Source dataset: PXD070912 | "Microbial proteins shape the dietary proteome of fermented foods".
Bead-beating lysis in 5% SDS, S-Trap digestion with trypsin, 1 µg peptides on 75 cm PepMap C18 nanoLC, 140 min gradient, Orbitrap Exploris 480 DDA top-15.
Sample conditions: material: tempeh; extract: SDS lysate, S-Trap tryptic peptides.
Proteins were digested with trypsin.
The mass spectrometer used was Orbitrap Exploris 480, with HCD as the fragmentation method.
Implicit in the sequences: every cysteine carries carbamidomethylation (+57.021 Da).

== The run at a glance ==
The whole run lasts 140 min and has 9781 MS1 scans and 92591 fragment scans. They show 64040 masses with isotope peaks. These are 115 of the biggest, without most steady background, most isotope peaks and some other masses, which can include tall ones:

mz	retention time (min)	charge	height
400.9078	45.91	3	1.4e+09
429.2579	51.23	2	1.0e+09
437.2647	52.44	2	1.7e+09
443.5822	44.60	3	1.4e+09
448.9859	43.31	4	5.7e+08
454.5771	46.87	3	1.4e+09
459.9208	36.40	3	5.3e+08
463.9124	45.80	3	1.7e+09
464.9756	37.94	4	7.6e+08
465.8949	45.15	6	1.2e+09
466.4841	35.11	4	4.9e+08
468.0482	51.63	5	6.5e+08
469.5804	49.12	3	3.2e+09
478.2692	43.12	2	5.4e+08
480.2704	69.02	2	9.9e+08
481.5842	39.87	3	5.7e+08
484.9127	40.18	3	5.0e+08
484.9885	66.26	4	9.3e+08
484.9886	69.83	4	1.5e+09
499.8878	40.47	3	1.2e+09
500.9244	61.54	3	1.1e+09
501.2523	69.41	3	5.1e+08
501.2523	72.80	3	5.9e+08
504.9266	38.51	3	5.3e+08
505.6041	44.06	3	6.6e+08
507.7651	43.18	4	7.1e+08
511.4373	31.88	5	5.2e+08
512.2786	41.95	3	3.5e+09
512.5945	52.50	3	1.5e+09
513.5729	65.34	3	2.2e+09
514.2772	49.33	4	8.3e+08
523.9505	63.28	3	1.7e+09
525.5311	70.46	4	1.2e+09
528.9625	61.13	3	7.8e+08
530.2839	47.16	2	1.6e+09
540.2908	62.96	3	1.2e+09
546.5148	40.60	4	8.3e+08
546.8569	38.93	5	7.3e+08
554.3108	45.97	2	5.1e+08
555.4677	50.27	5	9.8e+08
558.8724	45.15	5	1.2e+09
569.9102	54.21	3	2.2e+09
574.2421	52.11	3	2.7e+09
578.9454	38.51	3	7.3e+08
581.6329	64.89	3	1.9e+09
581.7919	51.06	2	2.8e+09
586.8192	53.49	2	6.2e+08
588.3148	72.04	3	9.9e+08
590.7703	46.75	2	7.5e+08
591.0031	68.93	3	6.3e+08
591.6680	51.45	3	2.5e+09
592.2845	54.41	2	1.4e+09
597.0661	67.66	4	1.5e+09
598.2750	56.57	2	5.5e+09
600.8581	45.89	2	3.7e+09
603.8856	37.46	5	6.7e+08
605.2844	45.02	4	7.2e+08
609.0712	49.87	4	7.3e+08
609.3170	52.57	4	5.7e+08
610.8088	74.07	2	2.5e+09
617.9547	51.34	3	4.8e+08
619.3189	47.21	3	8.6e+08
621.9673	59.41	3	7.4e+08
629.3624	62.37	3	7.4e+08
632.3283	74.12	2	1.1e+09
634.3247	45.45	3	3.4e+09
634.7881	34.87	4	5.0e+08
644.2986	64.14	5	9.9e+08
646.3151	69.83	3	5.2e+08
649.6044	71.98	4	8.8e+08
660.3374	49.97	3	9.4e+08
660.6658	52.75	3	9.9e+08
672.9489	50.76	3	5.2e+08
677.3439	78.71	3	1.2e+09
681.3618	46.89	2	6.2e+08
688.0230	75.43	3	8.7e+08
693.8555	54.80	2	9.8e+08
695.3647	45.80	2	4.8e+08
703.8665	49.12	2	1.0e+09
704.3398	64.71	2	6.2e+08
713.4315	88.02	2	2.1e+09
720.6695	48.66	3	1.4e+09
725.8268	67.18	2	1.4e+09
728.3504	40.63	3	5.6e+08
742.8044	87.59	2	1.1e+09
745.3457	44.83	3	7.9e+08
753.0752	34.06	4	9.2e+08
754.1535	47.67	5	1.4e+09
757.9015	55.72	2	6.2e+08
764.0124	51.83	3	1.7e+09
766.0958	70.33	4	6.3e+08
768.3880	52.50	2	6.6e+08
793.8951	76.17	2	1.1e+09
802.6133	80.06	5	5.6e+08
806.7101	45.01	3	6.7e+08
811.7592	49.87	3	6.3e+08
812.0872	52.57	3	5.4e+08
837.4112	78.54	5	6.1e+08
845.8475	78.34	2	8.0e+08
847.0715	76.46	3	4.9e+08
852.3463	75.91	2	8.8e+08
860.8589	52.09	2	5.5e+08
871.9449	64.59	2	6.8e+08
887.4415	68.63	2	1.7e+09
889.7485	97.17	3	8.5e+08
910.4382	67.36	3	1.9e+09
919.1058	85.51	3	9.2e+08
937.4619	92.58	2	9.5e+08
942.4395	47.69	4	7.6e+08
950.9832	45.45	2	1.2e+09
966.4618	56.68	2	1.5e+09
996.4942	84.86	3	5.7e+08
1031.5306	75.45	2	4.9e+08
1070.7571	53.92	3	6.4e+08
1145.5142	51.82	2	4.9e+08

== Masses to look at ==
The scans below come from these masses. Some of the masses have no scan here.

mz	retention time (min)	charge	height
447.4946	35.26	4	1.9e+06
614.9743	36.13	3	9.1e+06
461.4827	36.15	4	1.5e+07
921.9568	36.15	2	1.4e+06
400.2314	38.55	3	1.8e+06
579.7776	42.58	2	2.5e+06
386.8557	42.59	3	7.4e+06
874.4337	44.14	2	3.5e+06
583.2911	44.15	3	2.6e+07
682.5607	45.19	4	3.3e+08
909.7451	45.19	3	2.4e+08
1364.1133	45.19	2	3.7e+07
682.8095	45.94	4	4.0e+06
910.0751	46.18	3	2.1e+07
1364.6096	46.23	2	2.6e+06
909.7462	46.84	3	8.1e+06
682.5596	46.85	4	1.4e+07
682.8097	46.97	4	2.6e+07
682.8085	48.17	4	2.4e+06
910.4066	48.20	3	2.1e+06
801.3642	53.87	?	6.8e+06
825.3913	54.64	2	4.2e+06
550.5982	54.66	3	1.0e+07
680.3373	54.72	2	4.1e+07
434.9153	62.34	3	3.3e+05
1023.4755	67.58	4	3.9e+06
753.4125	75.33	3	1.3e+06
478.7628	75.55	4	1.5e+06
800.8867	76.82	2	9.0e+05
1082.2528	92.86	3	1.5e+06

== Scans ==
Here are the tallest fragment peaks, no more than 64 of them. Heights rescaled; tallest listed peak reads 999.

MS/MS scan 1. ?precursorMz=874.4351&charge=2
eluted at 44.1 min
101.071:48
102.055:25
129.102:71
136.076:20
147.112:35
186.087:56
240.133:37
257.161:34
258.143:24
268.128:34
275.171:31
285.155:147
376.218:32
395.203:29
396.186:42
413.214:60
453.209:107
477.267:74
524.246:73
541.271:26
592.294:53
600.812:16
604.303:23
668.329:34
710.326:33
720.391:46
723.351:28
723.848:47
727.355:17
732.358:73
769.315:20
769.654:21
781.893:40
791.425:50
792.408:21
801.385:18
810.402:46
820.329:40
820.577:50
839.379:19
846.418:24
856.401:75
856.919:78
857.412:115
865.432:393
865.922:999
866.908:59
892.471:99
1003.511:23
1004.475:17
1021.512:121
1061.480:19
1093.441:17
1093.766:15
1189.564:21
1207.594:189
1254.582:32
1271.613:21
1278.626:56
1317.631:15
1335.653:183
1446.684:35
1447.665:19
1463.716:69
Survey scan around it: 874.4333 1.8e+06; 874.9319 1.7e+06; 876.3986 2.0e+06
Interpretation: QGVQGAWETAKDTTQK (99%)
Fragment assignments: a1 at 101.071, imm. E at 102.055, y1-18 at 129.102, y1 at 147.112, b2 at 186.087, a3 at 257.161, y2-17 at 258.143, b3-17 at 268.128, y2 at 275.171, b3 at 285.155, y3 at 376.218, b4-18 at 395.203, b4-17 at 396.186, b4 at 413.214, b5-17 at 453.209, y4 at 477.267, b6-17 at 524.246, b6 at 541.271, y5 at 592.294, y10^2 at 604.303, y12^2 at 668.329, b7-17 at 710.326, y6 at 720.391, y13-18^2 at 723.351, y13-17^2 at 723.848, b7 at 727.355, y13^2 at 732.358, y14^2 at 781.893, y7 at 791.425, b15^2 at 801.385, y15^2 at 810.402, b8 at 856.401, precursor-18^2 at 865.432, precursor-17^2 at 865.922, y8 at 892.471, y9-18 at 1003.511, y9 at 1021.512, y10 at 1207.594, b12-17 at 1254.582, y11 at 1278.626, y12-18 at 1317.631, y12 at 1335.653, y13-17 at 1446.684, y13 at 1463.716

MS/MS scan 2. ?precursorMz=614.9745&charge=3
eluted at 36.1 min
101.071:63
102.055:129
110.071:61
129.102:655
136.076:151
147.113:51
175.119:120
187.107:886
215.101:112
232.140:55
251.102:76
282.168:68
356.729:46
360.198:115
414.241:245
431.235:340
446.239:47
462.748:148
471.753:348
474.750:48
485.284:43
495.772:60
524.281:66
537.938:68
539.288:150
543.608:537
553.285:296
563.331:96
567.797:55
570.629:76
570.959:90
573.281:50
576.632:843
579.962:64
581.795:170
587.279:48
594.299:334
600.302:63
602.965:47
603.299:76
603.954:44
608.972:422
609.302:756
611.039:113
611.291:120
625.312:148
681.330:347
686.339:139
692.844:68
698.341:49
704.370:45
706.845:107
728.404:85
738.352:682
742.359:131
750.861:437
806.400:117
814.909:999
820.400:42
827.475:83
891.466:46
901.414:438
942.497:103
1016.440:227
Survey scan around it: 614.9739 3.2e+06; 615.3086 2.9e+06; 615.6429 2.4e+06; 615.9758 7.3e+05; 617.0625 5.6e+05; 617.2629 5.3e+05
Interpretation: DVKERAKDYGSYAQGR (99%)
Fragment assignments: imm. Q at 101.071, imm. E at 102.055, imm. Y at 136.076, y1 at 175.119, a2 at 187.107, b2 at 215.101, y2 at 232.140, SY internal at 251.102, y3 at 360.198, b7^2 at 414.241, y4 at 431.235, b8-18^2 at 462.748, b8^2 at 471.753, KERA internal at 485.284, y14^3 at 543.608, b9^2 at 553.285, b10-17^2 at 573.281, y15^3 at 576.632, b10^2 at 581.795, y5 at 594.299, precursor-18^3 at 608.972, precursor-17^3 at 609.302, b11^2 at 625.312, y6 at 681.330, y12^2 at 686.339, b12^2 at 706.845, y7 at 738.352, b13^2 at 742.359, y13^2 at 750.861, y14^2 at 814.909, b7 at 827.475, y8 at 901.414, b8 at 942.497, y9 at 1016.440

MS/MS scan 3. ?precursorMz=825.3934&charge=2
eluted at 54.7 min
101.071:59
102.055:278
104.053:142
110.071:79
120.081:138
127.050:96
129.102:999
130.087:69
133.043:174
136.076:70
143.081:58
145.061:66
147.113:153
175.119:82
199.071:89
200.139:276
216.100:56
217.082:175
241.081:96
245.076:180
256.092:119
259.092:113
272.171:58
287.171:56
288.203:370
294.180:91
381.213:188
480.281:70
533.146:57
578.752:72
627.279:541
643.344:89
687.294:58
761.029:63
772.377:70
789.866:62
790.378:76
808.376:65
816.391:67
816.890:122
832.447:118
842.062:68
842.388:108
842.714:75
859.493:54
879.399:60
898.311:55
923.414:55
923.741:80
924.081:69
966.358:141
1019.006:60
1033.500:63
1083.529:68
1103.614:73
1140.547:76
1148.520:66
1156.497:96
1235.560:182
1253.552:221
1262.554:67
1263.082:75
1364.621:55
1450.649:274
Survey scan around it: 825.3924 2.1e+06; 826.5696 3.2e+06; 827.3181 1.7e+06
Interpretation: AKSQSDNFEYVSFK (99%)
Fragment assignments: imm. Q at 101.071, imm. E at 102.055, imm. F at 120.081, y1-18 at 129.102, y1-17 at 130.087, imm. Y at 136.076, y1 at 147.113, b2 at 200.139, b3 at 287.171, y2 at 294.180, y3 at 381.213, y4 at 480.281, y5 at 643.344, y13^2 at 789.866, precursor-18^2 at 816.391, precursor-17^2 at 816.890, y8 at 1033.500, y9 at 1148.520, y10 at 1235.560, y12 at 1450.649

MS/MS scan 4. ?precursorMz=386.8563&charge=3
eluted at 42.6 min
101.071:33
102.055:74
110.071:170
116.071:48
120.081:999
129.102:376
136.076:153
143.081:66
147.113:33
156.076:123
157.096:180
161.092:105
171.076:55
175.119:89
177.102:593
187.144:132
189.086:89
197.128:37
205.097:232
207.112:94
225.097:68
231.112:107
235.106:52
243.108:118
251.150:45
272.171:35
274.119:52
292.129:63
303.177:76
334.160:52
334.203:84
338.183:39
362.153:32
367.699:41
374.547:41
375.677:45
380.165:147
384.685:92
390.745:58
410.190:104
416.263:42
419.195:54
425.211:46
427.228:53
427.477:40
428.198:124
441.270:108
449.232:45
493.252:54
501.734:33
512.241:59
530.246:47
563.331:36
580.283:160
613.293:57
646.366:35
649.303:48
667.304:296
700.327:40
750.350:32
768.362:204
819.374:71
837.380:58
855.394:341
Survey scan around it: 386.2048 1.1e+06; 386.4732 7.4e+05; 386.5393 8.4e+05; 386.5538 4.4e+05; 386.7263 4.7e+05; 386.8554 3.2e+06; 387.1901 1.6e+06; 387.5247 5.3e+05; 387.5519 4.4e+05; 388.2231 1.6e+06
Interpretation: VGFSTSSLHSH (99%)
Fragment assignments: imm. H at 110.071, imm. F at 120.081, a2 at 129.102, y1 at 156.076, b2 at 157.096, ST-28 internal at 161.092, ST-18 internal at 171.076, GF-28 internal at 177.102, ST internal at 189.086, GF internal at 205.097, FS-28 internal at 207.112, y2-18 at 225.097, FS internal at 235.106, y2 at 243.108, LH internal at 251.150, GFS-18 internal at 274.119, GFS internal at 292.129, y6^2 at 334.160, SLH internal at 338.183, y3-18 at 362.153, y7-18^2 at 375.677, y3 at 380.165, y7^2 at 384.685, y8-18^2 at 419.195, SSLH internal at 425.211, y8^2 at 428.198, y4 at 493.252, y9^2 at 501.734, y10^2 at 530.246, y5 at 580.283, y6-18 at 649.303, y7-18 at 750.350, y7 at 768.362, y8-18 at 837.380, y8 at 855.394

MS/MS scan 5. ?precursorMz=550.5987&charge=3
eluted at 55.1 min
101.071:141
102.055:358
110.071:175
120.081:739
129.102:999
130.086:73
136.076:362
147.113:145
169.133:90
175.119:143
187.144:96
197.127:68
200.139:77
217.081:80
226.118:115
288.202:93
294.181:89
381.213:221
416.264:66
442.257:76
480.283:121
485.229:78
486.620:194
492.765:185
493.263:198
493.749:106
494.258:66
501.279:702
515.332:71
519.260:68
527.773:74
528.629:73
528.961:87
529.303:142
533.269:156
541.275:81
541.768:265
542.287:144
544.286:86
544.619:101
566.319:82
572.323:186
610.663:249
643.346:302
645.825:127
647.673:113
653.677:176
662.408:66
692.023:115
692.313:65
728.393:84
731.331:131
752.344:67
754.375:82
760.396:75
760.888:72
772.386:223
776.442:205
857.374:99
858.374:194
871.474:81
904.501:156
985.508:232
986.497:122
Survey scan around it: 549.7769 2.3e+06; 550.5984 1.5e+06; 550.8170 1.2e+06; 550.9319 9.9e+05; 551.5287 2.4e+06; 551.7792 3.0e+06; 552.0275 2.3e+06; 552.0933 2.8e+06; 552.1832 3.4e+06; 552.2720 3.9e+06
The same neutral mass as scan 3, in a different charge state and at about the same time. Recurring here: scan 3's b2, y1, y2, y3, y4 and y5.
Interpretation: AKSQSDNFEYVSFK (99%)
Fragment assignments: imm. Q at 101.071, imm. E at 102.055, imm. F at 120.081, y1-18 at 129.102, y1-17 at 130.086, imm. Y at 136.076, y1 at 147.113, b2 at 200.139, y2 at 294.181, y3 at 381.213, y4 at 480.283, y5 at 643.346, b7 at 731.331, b13^2 at 752.344, y6-18 at 754.375, y6 at 772.386

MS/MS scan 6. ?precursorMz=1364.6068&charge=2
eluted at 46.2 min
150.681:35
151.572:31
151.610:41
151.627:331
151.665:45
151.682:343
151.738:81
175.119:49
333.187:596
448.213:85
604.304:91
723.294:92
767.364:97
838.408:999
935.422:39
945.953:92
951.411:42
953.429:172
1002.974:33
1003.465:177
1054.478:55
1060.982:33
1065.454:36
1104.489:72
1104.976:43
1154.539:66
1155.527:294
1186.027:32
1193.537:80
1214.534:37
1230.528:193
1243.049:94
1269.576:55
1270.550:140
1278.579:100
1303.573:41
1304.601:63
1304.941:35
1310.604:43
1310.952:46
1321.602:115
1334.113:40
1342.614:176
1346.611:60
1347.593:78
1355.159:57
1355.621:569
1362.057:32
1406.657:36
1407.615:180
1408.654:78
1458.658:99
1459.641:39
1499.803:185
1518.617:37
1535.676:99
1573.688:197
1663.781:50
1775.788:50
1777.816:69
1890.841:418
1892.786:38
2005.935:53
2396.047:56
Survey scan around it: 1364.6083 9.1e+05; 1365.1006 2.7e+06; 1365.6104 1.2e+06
Interpretation: TAAGGYSDDINKQHDTTN(+0.98)AYGVDTGR (99%)
Fragment assignments: y1 at 175.119, y3 at 333.187, y4 at 448.213, y6 at 604.304, b8 at 723.294, y7 at 767.364, y8 at 838.408, y9-18 at 935.422, y17^2 at 945.953, b10 at 951.411, y9 at 953.429, y18^2 at 1003.465, y10 at 1054.478, y19^2 at 1060.982, b11 at 1065.454, y20^2 at 1104.489, y11 at 1155.527, y21^2 at 1186.027, b12 at 1193.537, y22^2 at 1214.534, y23^2 at 1243.049, y24-18^2 at 1269.576, y12 at 1270.550, y24^2 at 1278.579, b13-18 at 1303.573, b13 at 1321.602, precursor-18^2 at 1355.621, y13 at 1407.615, b14 at 1458.658, y14 at 1535.676, b15 at 1573.688, y15 at 1663.781, b17 at 1775.788, y16 at 1777.816, b18 at 1890.841, y18 at 2005.935, b23 at 2396.047

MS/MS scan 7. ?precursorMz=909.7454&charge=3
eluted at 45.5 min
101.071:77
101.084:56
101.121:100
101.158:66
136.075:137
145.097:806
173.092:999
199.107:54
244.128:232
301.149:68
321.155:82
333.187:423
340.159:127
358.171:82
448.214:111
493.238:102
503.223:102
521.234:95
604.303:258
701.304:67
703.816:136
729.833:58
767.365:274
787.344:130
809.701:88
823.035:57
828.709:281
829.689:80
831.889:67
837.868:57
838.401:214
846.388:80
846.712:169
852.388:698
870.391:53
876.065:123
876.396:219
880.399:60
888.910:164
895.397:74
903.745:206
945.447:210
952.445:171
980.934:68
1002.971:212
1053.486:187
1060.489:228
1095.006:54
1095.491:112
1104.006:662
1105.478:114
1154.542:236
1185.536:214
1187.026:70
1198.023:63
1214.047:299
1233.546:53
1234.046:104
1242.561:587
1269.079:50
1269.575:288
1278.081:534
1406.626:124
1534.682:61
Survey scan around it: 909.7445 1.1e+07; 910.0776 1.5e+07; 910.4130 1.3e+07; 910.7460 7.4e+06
Relative to scan 6, the neutral mass is about 0.98 Da lighter. Recurring here: scan 6's y3, y4, y6, y7 and y8. Shifted by that mass: scan 6's y9 to 952.445, y10 to 1053.486, y11 to 1154.542, y12 to 1269.575, y13 to 1406.626.
Interpretation: TAAGGYSDDINKQHDTTNAYGVDTGR (99%)
Fragment assignments: imm. Q at 101.071, imm. Y at 136.075, a2 at 145.097, b2 at 173.092, b3 at 244.128, b4 at 301.149, y3 at 333.187, b5-18 at 340.159, b5 at 358.171, y4 at 448.214, a6 at 493.238, b6-18 at 503.223, b6 at 521.234, y6 at 604.303, y13^2 at 703.816, b14^2 at 729.833, y7 at 767.365, b15^2 at 787.344, y23^3 at 828.709, y15^2 at 831.889, b16^2 at 837.868, y8 at 838.401, y24^3 at 852.388, y25^3 at 876.065, y25^3+i at 876.396, y16-17^2 at 880.399, y16^2 at 888.910, precursor-18^3 at 903.745, y17^2 at 945.447, y9 at 952.445, b19^2 at 980.934, y18^2 at 1002.971, y10 at 1053.486, y19^2 at 1060.489, y20-17^2 at 1095.491, y20^2 at 1104.006, y11 at 1154.542, y21^2 at 1185.536, b23^2 at 1198.023, y22^2 at 1214.047, y23-18^2 at 1233.546, y23-17^2 at 1234.046, y23^2 at 1242.561, y12 at 1269.575, y13 at 1406.626, y14 at 1534.682

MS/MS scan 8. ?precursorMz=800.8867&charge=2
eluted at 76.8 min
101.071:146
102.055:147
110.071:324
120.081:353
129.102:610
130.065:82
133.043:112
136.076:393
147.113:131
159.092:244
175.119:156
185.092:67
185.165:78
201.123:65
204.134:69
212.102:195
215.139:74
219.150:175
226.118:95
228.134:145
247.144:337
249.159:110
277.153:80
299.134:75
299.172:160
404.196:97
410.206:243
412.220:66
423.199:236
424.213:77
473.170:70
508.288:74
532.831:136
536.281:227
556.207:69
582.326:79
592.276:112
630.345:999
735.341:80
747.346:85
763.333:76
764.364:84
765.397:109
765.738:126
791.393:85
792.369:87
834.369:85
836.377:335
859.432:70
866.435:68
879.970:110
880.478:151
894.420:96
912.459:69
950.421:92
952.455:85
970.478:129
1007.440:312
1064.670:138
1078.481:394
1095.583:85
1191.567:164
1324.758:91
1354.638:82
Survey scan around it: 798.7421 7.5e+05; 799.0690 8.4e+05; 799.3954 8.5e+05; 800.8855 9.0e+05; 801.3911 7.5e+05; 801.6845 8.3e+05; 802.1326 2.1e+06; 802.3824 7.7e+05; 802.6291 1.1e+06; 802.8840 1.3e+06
Interpretation: VFYLAGNPDIEHPE (90%)
Fragment assignments: imm. E at 102.055, imm. H at 110.071, imm. F at 120.081, imm. Y at 136.076, a2 at 219.150, b2 at 247.144, b3 at 410.206, PDIEH internal at 592.276, b7 at 765.397, precursor-17^2 at 792.369, y7 at 836.377, y8 at 950.421, y9 at 1007.440, y10 at 1078.481, y11 at 1191.567, y12 at 1354.638

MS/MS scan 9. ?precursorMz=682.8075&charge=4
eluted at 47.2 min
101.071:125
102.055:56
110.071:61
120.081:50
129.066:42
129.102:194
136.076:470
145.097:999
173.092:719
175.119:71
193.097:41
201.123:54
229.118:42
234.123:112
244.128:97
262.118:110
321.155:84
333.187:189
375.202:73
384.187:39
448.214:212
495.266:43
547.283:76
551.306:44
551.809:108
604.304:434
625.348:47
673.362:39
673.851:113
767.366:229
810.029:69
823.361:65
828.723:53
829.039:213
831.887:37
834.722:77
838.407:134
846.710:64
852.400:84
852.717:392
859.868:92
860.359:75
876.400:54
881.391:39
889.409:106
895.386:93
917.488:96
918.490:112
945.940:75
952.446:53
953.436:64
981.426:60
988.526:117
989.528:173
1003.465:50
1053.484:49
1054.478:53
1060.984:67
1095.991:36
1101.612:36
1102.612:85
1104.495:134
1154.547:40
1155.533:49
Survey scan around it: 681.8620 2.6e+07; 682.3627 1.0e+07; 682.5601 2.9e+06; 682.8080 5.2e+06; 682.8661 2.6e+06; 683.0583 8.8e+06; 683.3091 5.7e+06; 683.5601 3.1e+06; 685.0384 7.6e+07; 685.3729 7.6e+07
The same neutral mass as scan 6, at another charge. A modification may sit on another residue here, which would move the fragments between the two sites. The peaks in common include scan 6's y4, y6, y7, y8, y17^2, y18^2, y19^2 and y20^2.
Interpretation: TAAGGYSDDIN(+0.98)KQHDTTNAYGVDTGR (55%); else TAAGGYSDDINKQHDTTN(+0.98)AYGVDTGR (35%); else TAAGGYSDDINKQ(+0.98)HDTTNAYGVDTGR (5%)
Localization is not certain.
Fragment assignments (first sequence): imm. Q at 101.071, imm. H at 110.071, AG internal at 129.066, imm. Y at 136.076, a2 at 145.097, b2 at 173.092, y1 at 175.119, DI-28 internal at 201.123, DI internal at 229.118, b3 at 244.128, y3 at 333.187, y7^2 at 384.187, y4 at 448.214, y5 at 547.283, y6 at 604.304, y7 at 767.366, y22^3 at 810.029, y23^3 at 829.039, y15^2 at 831.887, y8 at 838.407, y24^3 at 852.717, y25^3 at 876.400, y16^2 at 889.409, y17^2 at 945.940, y9 at 952.446, b19^2 at 981.426, y18^2 at 1003.465, y10 at 1053.484, y19^2 at 1060.984, y20-17^2 at 1095.991, y20^2 at 1104.495, y11 at 1154.547

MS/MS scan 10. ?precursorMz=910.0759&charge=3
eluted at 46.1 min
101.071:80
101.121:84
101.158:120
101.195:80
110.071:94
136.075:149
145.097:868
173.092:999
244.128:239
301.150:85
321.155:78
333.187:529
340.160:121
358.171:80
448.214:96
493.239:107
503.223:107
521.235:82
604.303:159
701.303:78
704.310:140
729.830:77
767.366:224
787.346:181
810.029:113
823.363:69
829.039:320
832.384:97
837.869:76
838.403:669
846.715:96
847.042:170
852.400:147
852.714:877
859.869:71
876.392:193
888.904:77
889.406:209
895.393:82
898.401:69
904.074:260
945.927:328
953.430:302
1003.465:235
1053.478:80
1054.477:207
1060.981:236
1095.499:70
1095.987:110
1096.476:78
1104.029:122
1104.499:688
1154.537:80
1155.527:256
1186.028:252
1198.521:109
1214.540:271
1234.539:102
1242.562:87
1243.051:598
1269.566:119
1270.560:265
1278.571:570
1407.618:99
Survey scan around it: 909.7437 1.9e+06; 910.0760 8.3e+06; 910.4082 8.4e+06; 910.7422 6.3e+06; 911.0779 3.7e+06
Same neutral mass as scan 6, in a different charge state and at about the same time. Recurring here: that scan's y13, y18^2, y19^2, y20^2, y21^2, y22^2, y23^2 and y24^2.
Interpretation: TAAGGYSDDINKQHDTTN(+0.98)AYGVDTGR (99%)
Fragment assignments: imm. Q at 101.071, imm. H at 110.071, imm. Y at 136.075, a2 at 145.097, b2 at 173.092, b3 at 244.128, b4 at 301.150, y3 at 333.187, b5-18 at 340.160, b5 at 358.171, y4 at 448.214, a6 at 493.239, b6-18 at 503.223, b6 at 521.235, y6 at 604.303, y13^2 at 704.310, b14^2 at 729.830, y7 at 767.366, b15^2 at 787.346, y15^2 at 832.384, b16^2 at 837.869, y8 at 838.403, y24^3 at 852.714, y25^3 at 876.392, y16^2 at 889.406, precursor-18^3 at 904.074, y9 at 953.430, y18^2 at 1003.465, y10 at 1054.477, y19^2 at 1060.981, y20-17^2 at 1095.987, y20^2 at 1104.499, y11 at 1155.527, y21^2 at 1186.028, b23^2 at 1198.521, y22^2 at 1214.540, y23-17^2 at 1234.539, y23^2 at 1243.051, y24-18^2 at 1269.566, y12 at 1270.560, y24^2 at 1278.571, y13 at 1407.618

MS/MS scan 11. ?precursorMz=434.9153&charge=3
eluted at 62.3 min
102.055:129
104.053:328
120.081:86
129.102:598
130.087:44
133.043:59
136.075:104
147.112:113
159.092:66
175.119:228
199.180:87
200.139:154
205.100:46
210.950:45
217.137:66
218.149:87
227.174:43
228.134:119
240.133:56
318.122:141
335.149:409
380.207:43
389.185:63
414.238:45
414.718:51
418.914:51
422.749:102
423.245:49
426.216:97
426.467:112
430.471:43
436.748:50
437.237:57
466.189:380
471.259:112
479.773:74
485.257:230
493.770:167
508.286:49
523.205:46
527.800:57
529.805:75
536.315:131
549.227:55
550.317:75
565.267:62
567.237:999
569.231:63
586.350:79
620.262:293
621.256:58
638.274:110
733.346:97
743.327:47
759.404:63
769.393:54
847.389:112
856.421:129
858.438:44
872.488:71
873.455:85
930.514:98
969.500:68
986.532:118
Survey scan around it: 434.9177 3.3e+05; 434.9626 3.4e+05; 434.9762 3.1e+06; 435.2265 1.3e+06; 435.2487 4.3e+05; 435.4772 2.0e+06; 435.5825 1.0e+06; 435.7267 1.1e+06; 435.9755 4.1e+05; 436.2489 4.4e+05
Interpretation: MLKLEEELVAK (99%)
Fragment assignments: imm. E at 102.055, imm. M at 104.053, y1-18 at 129.102, y1-17 at 130.087, y1 at 147.112, y2-18 at 200.139, a2 at 217.137, y2 at 218.149, b8-17^2 at 485.257, b8^2 at 493.770, y9^2 at 529.805, y10^2 at 586.350, b7-17 at 856.421, b7 at 873.455, y8 at 930.514, b8-17 at 969.500, b8 at 986.532
Looks chimeric with: KMEKELINLATMCR, charge 4, m/z 434.98; its peaks: y1 at 175.119, y2 at 335.149, b3 at 389.185, y3 at 466.189, y4 at 567.237, y5 at 638.274, b6 at 759.404, b7 at 872.488

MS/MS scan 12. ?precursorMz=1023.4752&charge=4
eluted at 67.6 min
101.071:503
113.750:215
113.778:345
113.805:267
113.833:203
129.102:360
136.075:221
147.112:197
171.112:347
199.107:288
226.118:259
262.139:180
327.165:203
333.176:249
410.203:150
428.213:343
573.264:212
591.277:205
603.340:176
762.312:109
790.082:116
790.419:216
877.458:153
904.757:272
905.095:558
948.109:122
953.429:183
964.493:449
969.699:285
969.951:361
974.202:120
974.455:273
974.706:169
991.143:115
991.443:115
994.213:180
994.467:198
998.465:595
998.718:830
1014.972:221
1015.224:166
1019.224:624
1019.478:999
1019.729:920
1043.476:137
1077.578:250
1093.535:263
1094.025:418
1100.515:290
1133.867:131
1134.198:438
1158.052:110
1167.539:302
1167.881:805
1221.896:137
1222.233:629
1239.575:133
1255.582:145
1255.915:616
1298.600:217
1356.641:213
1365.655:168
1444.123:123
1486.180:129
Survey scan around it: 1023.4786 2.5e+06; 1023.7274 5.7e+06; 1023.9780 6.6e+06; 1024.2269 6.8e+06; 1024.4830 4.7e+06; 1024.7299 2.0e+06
Interpretation: TPQTYTTTQVEEPHYEPSNESSYTDKISSATTAIADK (90%)
Fragment assignments: imm. Q at 101.071, y1-18 at 129.102, imm. Y at 136.075, y1 at 147.112, a2 at 171.112, b2 at 199.107, y2 at 262.139, b3 at 327.165, y3 at 333.176, b4-18 at 410.203, b4 at 428.213, b5-18 at 573.264, b5 at 591.277, y12^2 at 603.340, y9 at 877.458, y25^3 at 904.757, y25^3+i at 905.095, b16^2 at 953.429, y10 at 964.493, precursor-17^4 at 1019.224, precursor-17^4+i at 1019.478, precursor-17^4+2i at 1019.729, y11 at 1077.578, y21^2 at 1093.535, y31^3 at 1133.867, y31^3+i at 1134.198, y22^2 at 1158.052, y32^3 at 1167.539, y32^3+i at 1167.881, y33^3 at 1221.896, y23^2 at 1239.575, y34^3 at 1255.582, y34^3+i at 1255.915, y25^2 at 1356.641

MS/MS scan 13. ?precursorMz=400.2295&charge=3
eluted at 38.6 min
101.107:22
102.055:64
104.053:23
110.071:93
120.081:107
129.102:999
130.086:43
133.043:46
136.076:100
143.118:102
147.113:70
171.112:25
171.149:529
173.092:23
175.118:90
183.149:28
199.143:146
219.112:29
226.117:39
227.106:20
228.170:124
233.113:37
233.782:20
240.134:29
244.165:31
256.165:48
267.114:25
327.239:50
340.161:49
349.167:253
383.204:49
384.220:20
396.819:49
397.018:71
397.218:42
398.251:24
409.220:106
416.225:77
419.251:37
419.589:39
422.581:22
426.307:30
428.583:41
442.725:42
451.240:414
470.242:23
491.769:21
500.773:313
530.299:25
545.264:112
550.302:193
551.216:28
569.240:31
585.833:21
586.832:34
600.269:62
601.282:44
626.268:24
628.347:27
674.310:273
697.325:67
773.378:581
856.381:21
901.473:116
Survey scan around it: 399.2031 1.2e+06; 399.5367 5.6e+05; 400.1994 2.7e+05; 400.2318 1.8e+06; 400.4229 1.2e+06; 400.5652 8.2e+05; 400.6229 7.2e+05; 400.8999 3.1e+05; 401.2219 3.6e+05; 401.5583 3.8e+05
Interpretation: VVVKVEESRPG (99%)
Fragment assignments: imm. K at 101.107, imm. E at 102.055, a2 at 171.149, y2 at 173.092, b2 at 199.143, VK internal at 228.170, VVK internal at 327.239, y4 at 416.225, b4 at 426.307, y8-17^2 at 442.725, y8^2 at 451.240, y9-18^2 at 491.769, y9^2 at 500.773, y5 at 545.264, y6 at 674.310, y7 at 773.378, y8 at 901.473

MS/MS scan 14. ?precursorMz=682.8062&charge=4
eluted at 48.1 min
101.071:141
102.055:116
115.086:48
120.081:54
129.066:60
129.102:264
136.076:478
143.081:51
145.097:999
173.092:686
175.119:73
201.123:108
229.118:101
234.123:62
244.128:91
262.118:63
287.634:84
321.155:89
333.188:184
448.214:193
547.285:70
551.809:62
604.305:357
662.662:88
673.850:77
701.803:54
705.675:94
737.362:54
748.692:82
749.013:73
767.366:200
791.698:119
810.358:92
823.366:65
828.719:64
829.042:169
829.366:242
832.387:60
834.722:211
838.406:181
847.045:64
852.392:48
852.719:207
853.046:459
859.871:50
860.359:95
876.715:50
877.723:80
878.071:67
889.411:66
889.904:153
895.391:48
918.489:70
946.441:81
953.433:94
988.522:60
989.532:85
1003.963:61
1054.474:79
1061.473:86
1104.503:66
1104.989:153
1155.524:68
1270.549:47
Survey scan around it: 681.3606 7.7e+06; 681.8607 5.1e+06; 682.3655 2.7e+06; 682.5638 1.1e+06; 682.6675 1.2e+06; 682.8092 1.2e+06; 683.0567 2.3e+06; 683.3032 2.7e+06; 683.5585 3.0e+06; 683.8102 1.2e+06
Same neutral mass as scan 6, in a different charge state, but 2 min later. Recurring here: that scan's y6, y7, y8, y9, y10, y11, y12 and y20^2.
Interpretation: TAAGGYSDDINKQHDTTN(+0.98)AYGVDTGR (99%)
Fragment assignments: imm. Q at 101.071, AA-28 internal at 115.086, AG internal at 129.066, imm. Y at 136.076, AA internal at 143.081, a2 at 145.097, b2 at 173.092, y1 at 175.119, DI-28 internal at 201.123, DI internal at 229.118, b3 at 244.128, y3 at 333.188, y4 at 448.214, y5 at 547.285, y6 at 604.305, y7 at 767.366, y23^3 at 829.042, b16-17^2 at 829.366, y15^2 at 832.387, y8 at 838.406, y24^3 at 852.719, y24^3+i at 853.046, y16^2 at 889.411, y9 at 953.433, y10 at 1054.474, y20^2 at 1104.503, y11 at 1155.524, y12 at 1270.549

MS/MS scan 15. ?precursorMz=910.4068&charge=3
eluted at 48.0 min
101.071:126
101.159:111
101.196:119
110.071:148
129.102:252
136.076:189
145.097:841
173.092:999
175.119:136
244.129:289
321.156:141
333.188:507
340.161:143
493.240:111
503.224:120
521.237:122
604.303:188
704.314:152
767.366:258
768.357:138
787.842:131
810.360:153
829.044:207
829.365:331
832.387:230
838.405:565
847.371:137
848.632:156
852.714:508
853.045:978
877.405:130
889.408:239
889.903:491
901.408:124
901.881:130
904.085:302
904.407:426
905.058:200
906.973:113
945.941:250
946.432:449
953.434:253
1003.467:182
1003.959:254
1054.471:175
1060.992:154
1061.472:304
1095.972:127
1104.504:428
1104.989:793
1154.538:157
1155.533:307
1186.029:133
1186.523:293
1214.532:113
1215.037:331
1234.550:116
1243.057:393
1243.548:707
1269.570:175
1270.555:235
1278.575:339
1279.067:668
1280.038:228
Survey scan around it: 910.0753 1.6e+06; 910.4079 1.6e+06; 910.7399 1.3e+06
Compared with scan 10, the neutral mass is about 0.99 Da heavier. The peaks in common include scan 10's y7, y8, y9, y10, y11, y12, y13^2 and y15^2. Shifted by that mass, divided by the ion's charge: scan 10's b15^2 to 787.842, y16^2 to 889.903, y18^2 to 1003.959, y19^2 to 1061.472, y20^2 to 1104.989.
Interpretation: TAAGGYSDDIN(+0.98)KQHDTTN(+0.98)AYGVDTGR (85%); else TAAGGYSDDINKQHDTTN(+0.98)AYGVDTGR isolated at M+1 (10%)
Deamidation and a 13C precursor both add about 1 Da.
Fragment assignments (first sequence): imm. Q at 101.071, imm. H at 110.071, imm. Y at 136.076, a2 at 145.097, b2 at 173.092, y1 at 175.119, b3 at 244.129, y3 at 333.188, b5-18 at 340.161, a6 at 493.240, b6-18 at 503.224, b6 at 521.237, y6 at 604.303, y13^2 at 704.314, y7 at 767.366, b15^2 at 787.842, b16-18^2 at 829.365, y15^2 at 832.387, y8 at 838.405, y24^3 at 853.045, y16^2 at 889.903, precursor-18^3 at 904.407, y17^2 at 946.432, y9 at 953.434, y18^2 at 1003.959, y10 at 1054.471, y19^2 at 1061.472, y20-18^2 at 1095.972, y20^2 at 1104.989, y11 at 1155.533, y21^2 at 1186.523, y22^2 at 1215.037, y23-18^2 at 1234.550, y23^2 at 1243.548, y12 at 1270.555, y24^2 at 1279.067

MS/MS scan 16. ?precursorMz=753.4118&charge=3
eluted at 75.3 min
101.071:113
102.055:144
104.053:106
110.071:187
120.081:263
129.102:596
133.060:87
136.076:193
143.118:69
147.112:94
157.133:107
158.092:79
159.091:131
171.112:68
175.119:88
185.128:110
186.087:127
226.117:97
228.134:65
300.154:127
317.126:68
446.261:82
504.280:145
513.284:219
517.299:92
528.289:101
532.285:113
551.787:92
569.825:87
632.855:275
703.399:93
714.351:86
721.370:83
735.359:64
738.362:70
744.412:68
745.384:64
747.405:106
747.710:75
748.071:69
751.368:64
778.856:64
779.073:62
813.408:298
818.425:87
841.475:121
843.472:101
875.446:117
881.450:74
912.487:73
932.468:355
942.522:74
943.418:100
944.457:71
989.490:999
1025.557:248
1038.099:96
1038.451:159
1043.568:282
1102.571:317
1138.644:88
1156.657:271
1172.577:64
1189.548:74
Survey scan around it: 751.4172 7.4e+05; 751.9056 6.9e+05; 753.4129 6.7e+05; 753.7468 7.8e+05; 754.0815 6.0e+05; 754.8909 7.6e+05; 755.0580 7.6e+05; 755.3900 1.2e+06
Interpretation: LADLSGKGVTTIIGGGDSVAAVEK (99%)
Fragment assignments: imm. E at 102.055, y1-18 at 129.102, IG-28 internal at 143.118, y1 at 147.112, a2 at 157.133, IG internal at 171.112, b2 at 185.128, IGG internal at 228.134, b3 at 300.154, y4 at 446.261, b11-18^2 at 513.284, y5 at 517.299, y12^2 at 551.787, b12-18^2 at 569.825, y7 at 703.399, precursor-18^3 at 747.405, y8 at 818.425, b9 at 841.475, y9 at 875.446, y10 at 932.468, b10 at 942.522, y11 at 989.490, b11-18 at 1025.557, b11 at 1043.568, y12 at 1102.571, b12-18 at 1138.644, b12 at 1156.657

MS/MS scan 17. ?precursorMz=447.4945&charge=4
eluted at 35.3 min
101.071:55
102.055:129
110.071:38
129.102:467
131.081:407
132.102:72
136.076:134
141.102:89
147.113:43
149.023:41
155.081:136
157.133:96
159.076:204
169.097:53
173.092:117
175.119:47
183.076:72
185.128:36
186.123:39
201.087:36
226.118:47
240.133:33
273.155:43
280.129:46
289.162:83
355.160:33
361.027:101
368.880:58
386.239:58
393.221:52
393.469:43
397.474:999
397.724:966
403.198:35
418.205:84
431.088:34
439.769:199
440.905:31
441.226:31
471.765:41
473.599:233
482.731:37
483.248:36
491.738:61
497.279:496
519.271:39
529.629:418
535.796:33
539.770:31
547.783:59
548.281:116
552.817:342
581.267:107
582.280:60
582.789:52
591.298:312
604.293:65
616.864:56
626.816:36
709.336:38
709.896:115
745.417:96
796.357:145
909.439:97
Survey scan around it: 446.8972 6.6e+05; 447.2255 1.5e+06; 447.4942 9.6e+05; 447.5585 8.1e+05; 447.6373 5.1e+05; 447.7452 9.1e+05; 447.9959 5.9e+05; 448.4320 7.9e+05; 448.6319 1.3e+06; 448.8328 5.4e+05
Interpretation: EAPAGEKPEPVRTHLR (90%)
Fragment assignments: a1 at 102.055, imm. H at 110.071, a2 at 173.092, y1 at 175.119, b2-18 at 183.076, b2 at 201.087, PAG internal at 226.118, APA internal at 240.133, b3-18 at 280.129, PAGE internal at 355.160, y9^3 at 368.880, y14^4 at 397.474, y14^4+i at 397.724, y7^2 at 439.769, y12^3 at 473.599, y13^3 at 497.279, y14^3 at 529.629, y9^2 at 552.817, y10^2 at 616.864, y12^2 at 709.896, y13^2 at 745.417

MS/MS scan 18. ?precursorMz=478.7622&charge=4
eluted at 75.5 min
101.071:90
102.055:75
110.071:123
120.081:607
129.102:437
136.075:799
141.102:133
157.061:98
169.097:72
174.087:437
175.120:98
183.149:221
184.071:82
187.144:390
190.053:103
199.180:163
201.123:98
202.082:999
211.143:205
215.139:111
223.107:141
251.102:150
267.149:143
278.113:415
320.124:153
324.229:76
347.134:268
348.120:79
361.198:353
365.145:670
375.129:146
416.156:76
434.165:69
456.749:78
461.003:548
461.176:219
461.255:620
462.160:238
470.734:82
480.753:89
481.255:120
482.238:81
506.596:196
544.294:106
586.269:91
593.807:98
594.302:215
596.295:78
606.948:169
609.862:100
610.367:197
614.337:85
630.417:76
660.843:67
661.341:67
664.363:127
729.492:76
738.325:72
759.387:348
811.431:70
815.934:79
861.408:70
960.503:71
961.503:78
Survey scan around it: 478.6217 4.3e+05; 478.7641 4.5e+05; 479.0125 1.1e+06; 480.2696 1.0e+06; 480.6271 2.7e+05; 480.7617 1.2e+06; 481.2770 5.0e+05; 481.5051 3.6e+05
Interpretation: APILPTKDLPKDFDWR (99%)
Fragment assignments: imm. F at 120.081, a2 at 141.102, b2 at 169.097, y1 at 175.120, y2 at 361.198, y15^4 at 461.003, y15^4+i at 461.255, y7^2 at 482.238, y12^3 at 506.596, y13^3 at 544.294, y9^2 at 596.295, y15^3 at 614.337, y5 at 738.325, y12^2 at 759.387, y13^2 at 815.934

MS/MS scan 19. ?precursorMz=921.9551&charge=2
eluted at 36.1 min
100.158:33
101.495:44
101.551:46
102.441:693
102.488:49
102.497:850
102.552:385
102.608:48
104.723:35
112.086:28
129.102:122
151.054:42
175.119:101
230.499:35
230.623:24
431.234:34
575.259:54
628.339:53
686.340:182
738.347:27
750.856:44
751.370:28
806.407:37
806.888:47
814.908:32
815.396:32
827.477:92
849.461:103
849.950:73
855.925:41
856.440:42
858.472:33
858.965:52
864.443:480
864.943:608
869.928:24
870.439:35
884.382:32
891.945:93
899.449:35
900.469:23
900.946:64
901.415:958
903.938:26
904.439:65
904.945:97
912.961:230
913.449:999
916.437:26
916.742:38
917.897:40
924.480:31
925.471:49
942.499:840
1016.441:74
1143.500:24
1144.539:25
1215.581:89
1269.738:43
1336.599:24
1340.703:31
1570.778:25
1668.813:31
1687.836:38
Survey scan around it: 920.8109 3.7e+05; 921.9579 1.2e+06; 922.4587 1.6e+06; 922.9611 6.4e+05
Same neutral mass as scan 2, at another charge and at about the same time. The peaks in common include scan 2's y1, y4, y7, y8, y9, y12^2, y13^2 and y14^2.
Interpretation: DVKERAKDYGSYAQGR (99%)
Fragment assignments: imm. R-17 at 112.086, y1 at 175.119, y4 at 431.234, b5 at 628.339, y12^2 at 686.340, y7 at 738.347, y13^2 at 750.856, y14^2 at 814.908, b7 at 827.477, y15-17^2 at 855.925, y15^2 at 864.443, y15^2+i at 864.943, y8-17 at 884.382, y8 at 901.415, precursor-18^2 at 912.961, precursor-17^2 at 913.449, b8-18 at 924.480, b8-17 at 925.471, b8 at 942.499, y9 at 1016.441, y10 at 1144.539, y11 at 1215.581, b15 at 1668.813

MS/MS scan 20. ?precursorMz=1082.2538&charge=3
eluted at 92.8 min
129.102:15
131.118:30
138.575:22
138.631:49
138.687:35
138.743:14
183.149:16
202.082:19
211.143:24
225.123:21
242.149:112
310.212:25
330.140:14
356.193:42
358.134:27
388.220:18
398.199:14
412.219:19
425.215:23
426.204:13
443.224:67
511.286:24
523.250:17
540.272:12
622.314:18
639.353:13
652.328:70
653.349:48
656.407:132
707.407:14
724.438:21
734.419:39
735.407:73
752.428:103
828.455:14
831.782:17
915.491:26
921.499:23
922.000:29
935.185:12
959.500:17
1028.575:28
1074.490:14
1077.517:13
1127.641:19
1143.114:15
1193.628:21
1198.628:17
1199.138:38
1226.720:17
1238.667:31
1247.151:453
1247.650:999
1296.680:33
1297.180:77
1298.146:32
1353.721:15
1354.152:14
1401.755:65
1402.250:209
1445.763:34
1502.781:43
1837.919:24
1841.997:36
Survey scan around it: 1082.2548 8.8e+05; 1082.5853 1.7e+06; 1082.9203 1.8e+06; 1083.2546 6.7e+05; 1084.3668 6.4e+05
Interpretation: LQNSPIVPPTLQDPTSSKDVVISGDPLISAR (99%)
Fragment assignments: PI-28 internal at 183.149, NS internal at 202.082, PI internal at 211.143, b2-17 at 225.123, b2 at 242.149, PIV internal at 310.212, QNS internal at 330.140, b3 at 356.193, NSPI internal at 412.219, b4-18 at 425.215, b4-17 at 426.204, b4 at 443.224, b5-17 at 523.250, b5 at 540.272, PPTLQD internal at 652.328, b6 at 653.349, y6 at 656.407, a7 at 724.438, b7-18 at 734.419, y14^2 at 735.407, b7 at 752.428, y8 at 828.455, y9 at 915.491, y18^2 at 921.499, y18^2+i at 922.000, y10 at 1028.575, y11 at 1127.641, y23^2 at 1198.628, y23^2+i at 1199.138, y12 at 1226.720, y24-17^2 at 1238.667, y24^2 at 1247.151, y24^2+i at 1247.650, y25^2 at 1296.680, y25^2+i at 1297.180, y27^2 at 1401.755, y27^2+i at 1402.250, y18 at 1841.997

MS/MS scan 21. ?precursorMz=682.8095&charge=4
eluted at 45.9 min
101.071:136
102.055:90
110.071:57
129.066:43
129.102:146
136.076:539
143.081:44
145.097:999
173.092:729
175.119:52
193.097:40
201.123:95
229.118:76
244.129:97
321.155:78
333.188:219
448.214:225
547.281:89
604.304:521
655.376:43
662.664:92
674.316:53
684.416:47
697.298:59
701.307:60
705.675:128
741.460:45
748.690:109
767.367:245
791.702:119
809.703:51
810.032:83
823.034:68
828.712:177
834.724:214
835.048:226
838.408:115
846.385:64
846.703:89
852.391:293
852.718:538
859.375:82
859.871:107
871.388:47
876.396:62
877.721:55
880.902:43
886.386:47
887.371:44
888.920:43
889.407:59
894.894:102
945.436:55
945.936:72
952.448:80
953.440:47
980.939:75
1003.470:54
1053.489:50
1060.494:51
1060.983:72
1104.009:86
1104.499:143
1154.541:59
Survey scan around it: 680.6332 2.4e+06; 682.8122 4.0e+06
The same neutral mass as scan 10, at another charge and at about the same time. A modification may sit on another residue here, which would move the fragments between the two sites. Shared peaks include that scan's y7, y8, y16^2, y18^2, y19^2, y20^2, y24^3 and y25^3.
Interpretation: TAAGGYSDDIN(+0.98)KQHDTTNAYGVDTGR (60%); else TAAGGYSDDINKQHDTTNAYGVDTGR isolated at M+1 (20%); else TAAGGYSDDINKQ(+0.98)HDTTNAYGVDTGR (15%)
Fragment assignments (first sequence): imm. Q at 101.071, imm. H at 110.071, AG internal at 129.066, imm. Y at 136.076, AA internal at 143.081, a2 at 145.097, b2 at 173.092, y1 at 175.119, DI-28 internal at 201.123, DI internal at 229.118, b3 at 244.129, y3 at 333.188, y4 at 448.214, y5 at 547.281, y6 at 604.304, y7 at 767.367, y22^3 at 810.032, y8 at 838.408, y24^3 at 852.718, y25^3 at 876.396, y16-17^2 at 880.902, y16^2 at 889.407, y17^2 at 945.936, y9 at 952.448, y18^2 at 1003.470, y10 at 1053.489, y19^2 at 1060.983, y20^2 at 1104.499, y11 at 1154.541

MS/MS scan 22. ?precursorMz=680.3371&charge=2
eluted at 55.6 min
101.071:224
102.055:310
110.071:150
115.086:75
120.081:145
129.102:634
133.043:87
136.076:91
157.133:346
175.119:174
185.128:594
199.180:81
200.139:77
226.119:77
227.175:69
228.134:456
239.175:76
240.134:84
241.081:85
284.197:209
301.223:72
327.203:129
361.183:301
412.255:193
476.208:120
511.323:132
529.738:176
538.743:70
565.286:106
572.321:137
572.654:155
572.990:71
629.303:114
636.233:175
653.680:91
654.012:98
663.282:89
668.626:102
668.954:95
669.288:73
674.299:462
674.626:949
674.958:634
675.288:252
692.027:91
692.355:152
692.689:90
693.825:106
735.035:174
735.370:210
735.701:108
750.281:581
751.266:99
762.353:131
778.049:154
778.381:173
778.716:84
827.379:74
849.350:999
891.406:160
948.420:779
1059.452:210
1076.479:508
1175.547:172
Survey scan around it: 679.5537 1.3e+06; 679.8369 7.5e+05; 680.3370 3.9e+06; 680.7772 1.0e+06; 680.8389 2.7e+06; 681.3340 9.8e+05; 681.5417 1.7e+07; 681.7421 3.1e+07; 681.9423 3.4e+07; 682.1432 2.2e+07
Interpretation: ALVQVVNCN(+0.98)GER (99%)
Fragment assignments: imm. Q at 101.071, imm. E at 102.055, imm. C(cam) at 133.043, a2 at 157.133, y1 at 175.119, b2 at 185.128, VQ-28 internal at 200.139, VQ internal at 228.134, b3 at 284.197, VQV internal at 327.203, y3 at 361.183, b4 at 412.255, y4 at 476.208, b5 at 511.323, y9-18^2 at 529.738, y9^2 at 538.743, y6 at 750.281, y7 at 849.350, y8 at 948.420, y9-17 at 1059.452, y9 at 1076.479, y10 at 1175.547

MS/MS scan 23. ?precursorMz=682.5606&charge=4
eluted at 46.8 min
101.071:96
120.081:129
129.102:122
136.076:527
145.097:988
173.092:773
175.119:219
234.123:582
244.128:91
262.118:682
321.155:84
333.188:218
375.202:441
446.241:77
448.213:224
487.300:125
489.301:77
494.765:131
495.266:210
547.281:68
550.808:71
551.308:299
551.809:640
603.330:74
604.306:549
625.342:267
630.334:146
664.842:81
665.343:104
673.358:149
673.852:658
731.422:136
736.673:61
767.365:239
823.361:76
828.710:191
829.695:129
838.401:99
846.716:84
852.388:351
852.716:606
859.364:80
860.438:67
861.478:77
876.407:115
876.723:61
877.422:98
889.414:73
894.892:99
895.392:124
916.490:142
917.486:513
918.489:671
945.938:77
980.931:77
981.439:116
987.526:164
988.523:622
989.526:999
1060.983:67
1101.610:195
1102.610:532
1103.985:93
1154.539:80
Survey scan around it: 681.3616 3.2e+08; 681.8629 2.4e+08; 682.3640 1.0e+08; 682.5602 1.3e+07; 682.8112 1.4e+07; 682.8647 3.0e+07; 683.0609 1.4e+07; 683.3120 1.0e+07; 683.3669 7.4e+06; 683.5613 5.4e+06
The same neutral mass as scan 7, in a different charge state. The peaks in common include scan 7's y4, y6, y7, y8, y11, y20^2, y23^3 and y24^3.
Interpretation: TAAGGYSDDINKQHDTTNAYGVDTGR (90%)
Fragment assignments: imm. Q at 101.071, imm. Y at 136.076, a2 at 145.097, b2 at 173.092, y1 at 175.119, b3 at 244.128, y3 at 333.188, y4 at 448.213, y5 at 547.281, y6 at 604.306, y7 at 767.365, y23^3 at 828.710, y8 at 838.401, y24^3 at 852.388, y24^3+i at 852.716, b19^2 at 980.931, b19^2+i at 981.439, y20^2 at 1103.985, y11 at 1154.539

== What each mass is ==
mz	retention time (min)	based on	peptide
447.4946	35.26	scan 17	EAPAGEKPEPVRTHLR
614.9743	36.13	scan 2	DVKERAKDYGSYAQGR
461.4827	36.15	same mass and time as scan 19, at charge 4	DVKERAKDYGSYAQGR
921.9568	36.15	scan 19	DVKERAKDYGSYAQGR
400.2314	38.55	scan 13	VVVKVEESRPG
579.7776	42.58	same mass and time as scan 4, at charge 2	VGFSTSSLHSH
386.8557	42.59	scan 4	VGFSTSSLHSH
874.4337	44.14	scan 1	QGVQGAWETAKDTTQK
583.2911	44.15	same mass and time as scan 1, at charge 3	QGVQGAWETAKDTTQK
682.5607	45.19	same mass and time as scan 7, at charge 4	TAAGGYSDDINKQHDTTNAYGVDTGR
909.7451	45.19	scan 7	TAAGGYSDDINKQHDTTNAYGVDTGR
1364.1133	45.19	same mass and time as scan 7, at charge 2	TAAGGYSDDINKQHDTTNAYGVDTGR
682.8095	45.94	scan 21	TAAGGYSDDIN(+0.98)KQHDTTNAYGVDTGR (modification uncertain)
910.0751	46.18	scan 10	TAAGGYSDDINKQHDTTN(+0.98)AYGVDTGR
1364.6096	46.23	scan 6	TAAGGYSDDINKQHDTTN(+0.98)AYGVDTGR
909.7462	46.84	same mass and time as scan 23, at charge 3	TAAGGYSDDINKQHDTTNAYGVDTGR
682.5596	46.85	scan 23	TAAGGYSDDINKQHDTTNAYGVDTGR
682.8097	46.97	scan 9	TAAGGYSDDIN(+0.98)KQHDTTNAYGVDTGR (site uncertain)
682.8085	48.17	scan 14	TAAGGYSDDINKQHDTTN(+0.98)AYGVDTGR
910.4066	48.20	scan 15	TAAGGYSDDIN(+0.98)KQHDTTN(+0.98)AYGVDTGR
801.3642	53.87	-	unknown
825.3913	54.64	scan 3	AKSQSDNFEYVSFK
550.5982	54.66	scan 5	AKSQSDNFEYVSFK
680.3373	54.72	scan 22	ALVQVVNCN(+0.98)GER
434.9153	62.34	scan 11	MLKLEEELVAK
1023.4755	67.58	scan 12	TPQTYTTTQVEEPHYEPSNESSYTDKISSATTAIADK
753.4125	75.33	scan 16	LADLSGKGVTTIIGGGDSVAAVEK
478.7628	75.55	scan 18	APILPTKDLPKDFDWR
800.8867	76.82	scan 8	VFYLAGNPDIEHPE
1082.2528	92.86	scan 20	LQNSPIVPPTLQDPTSSKDVVISGDPLISAR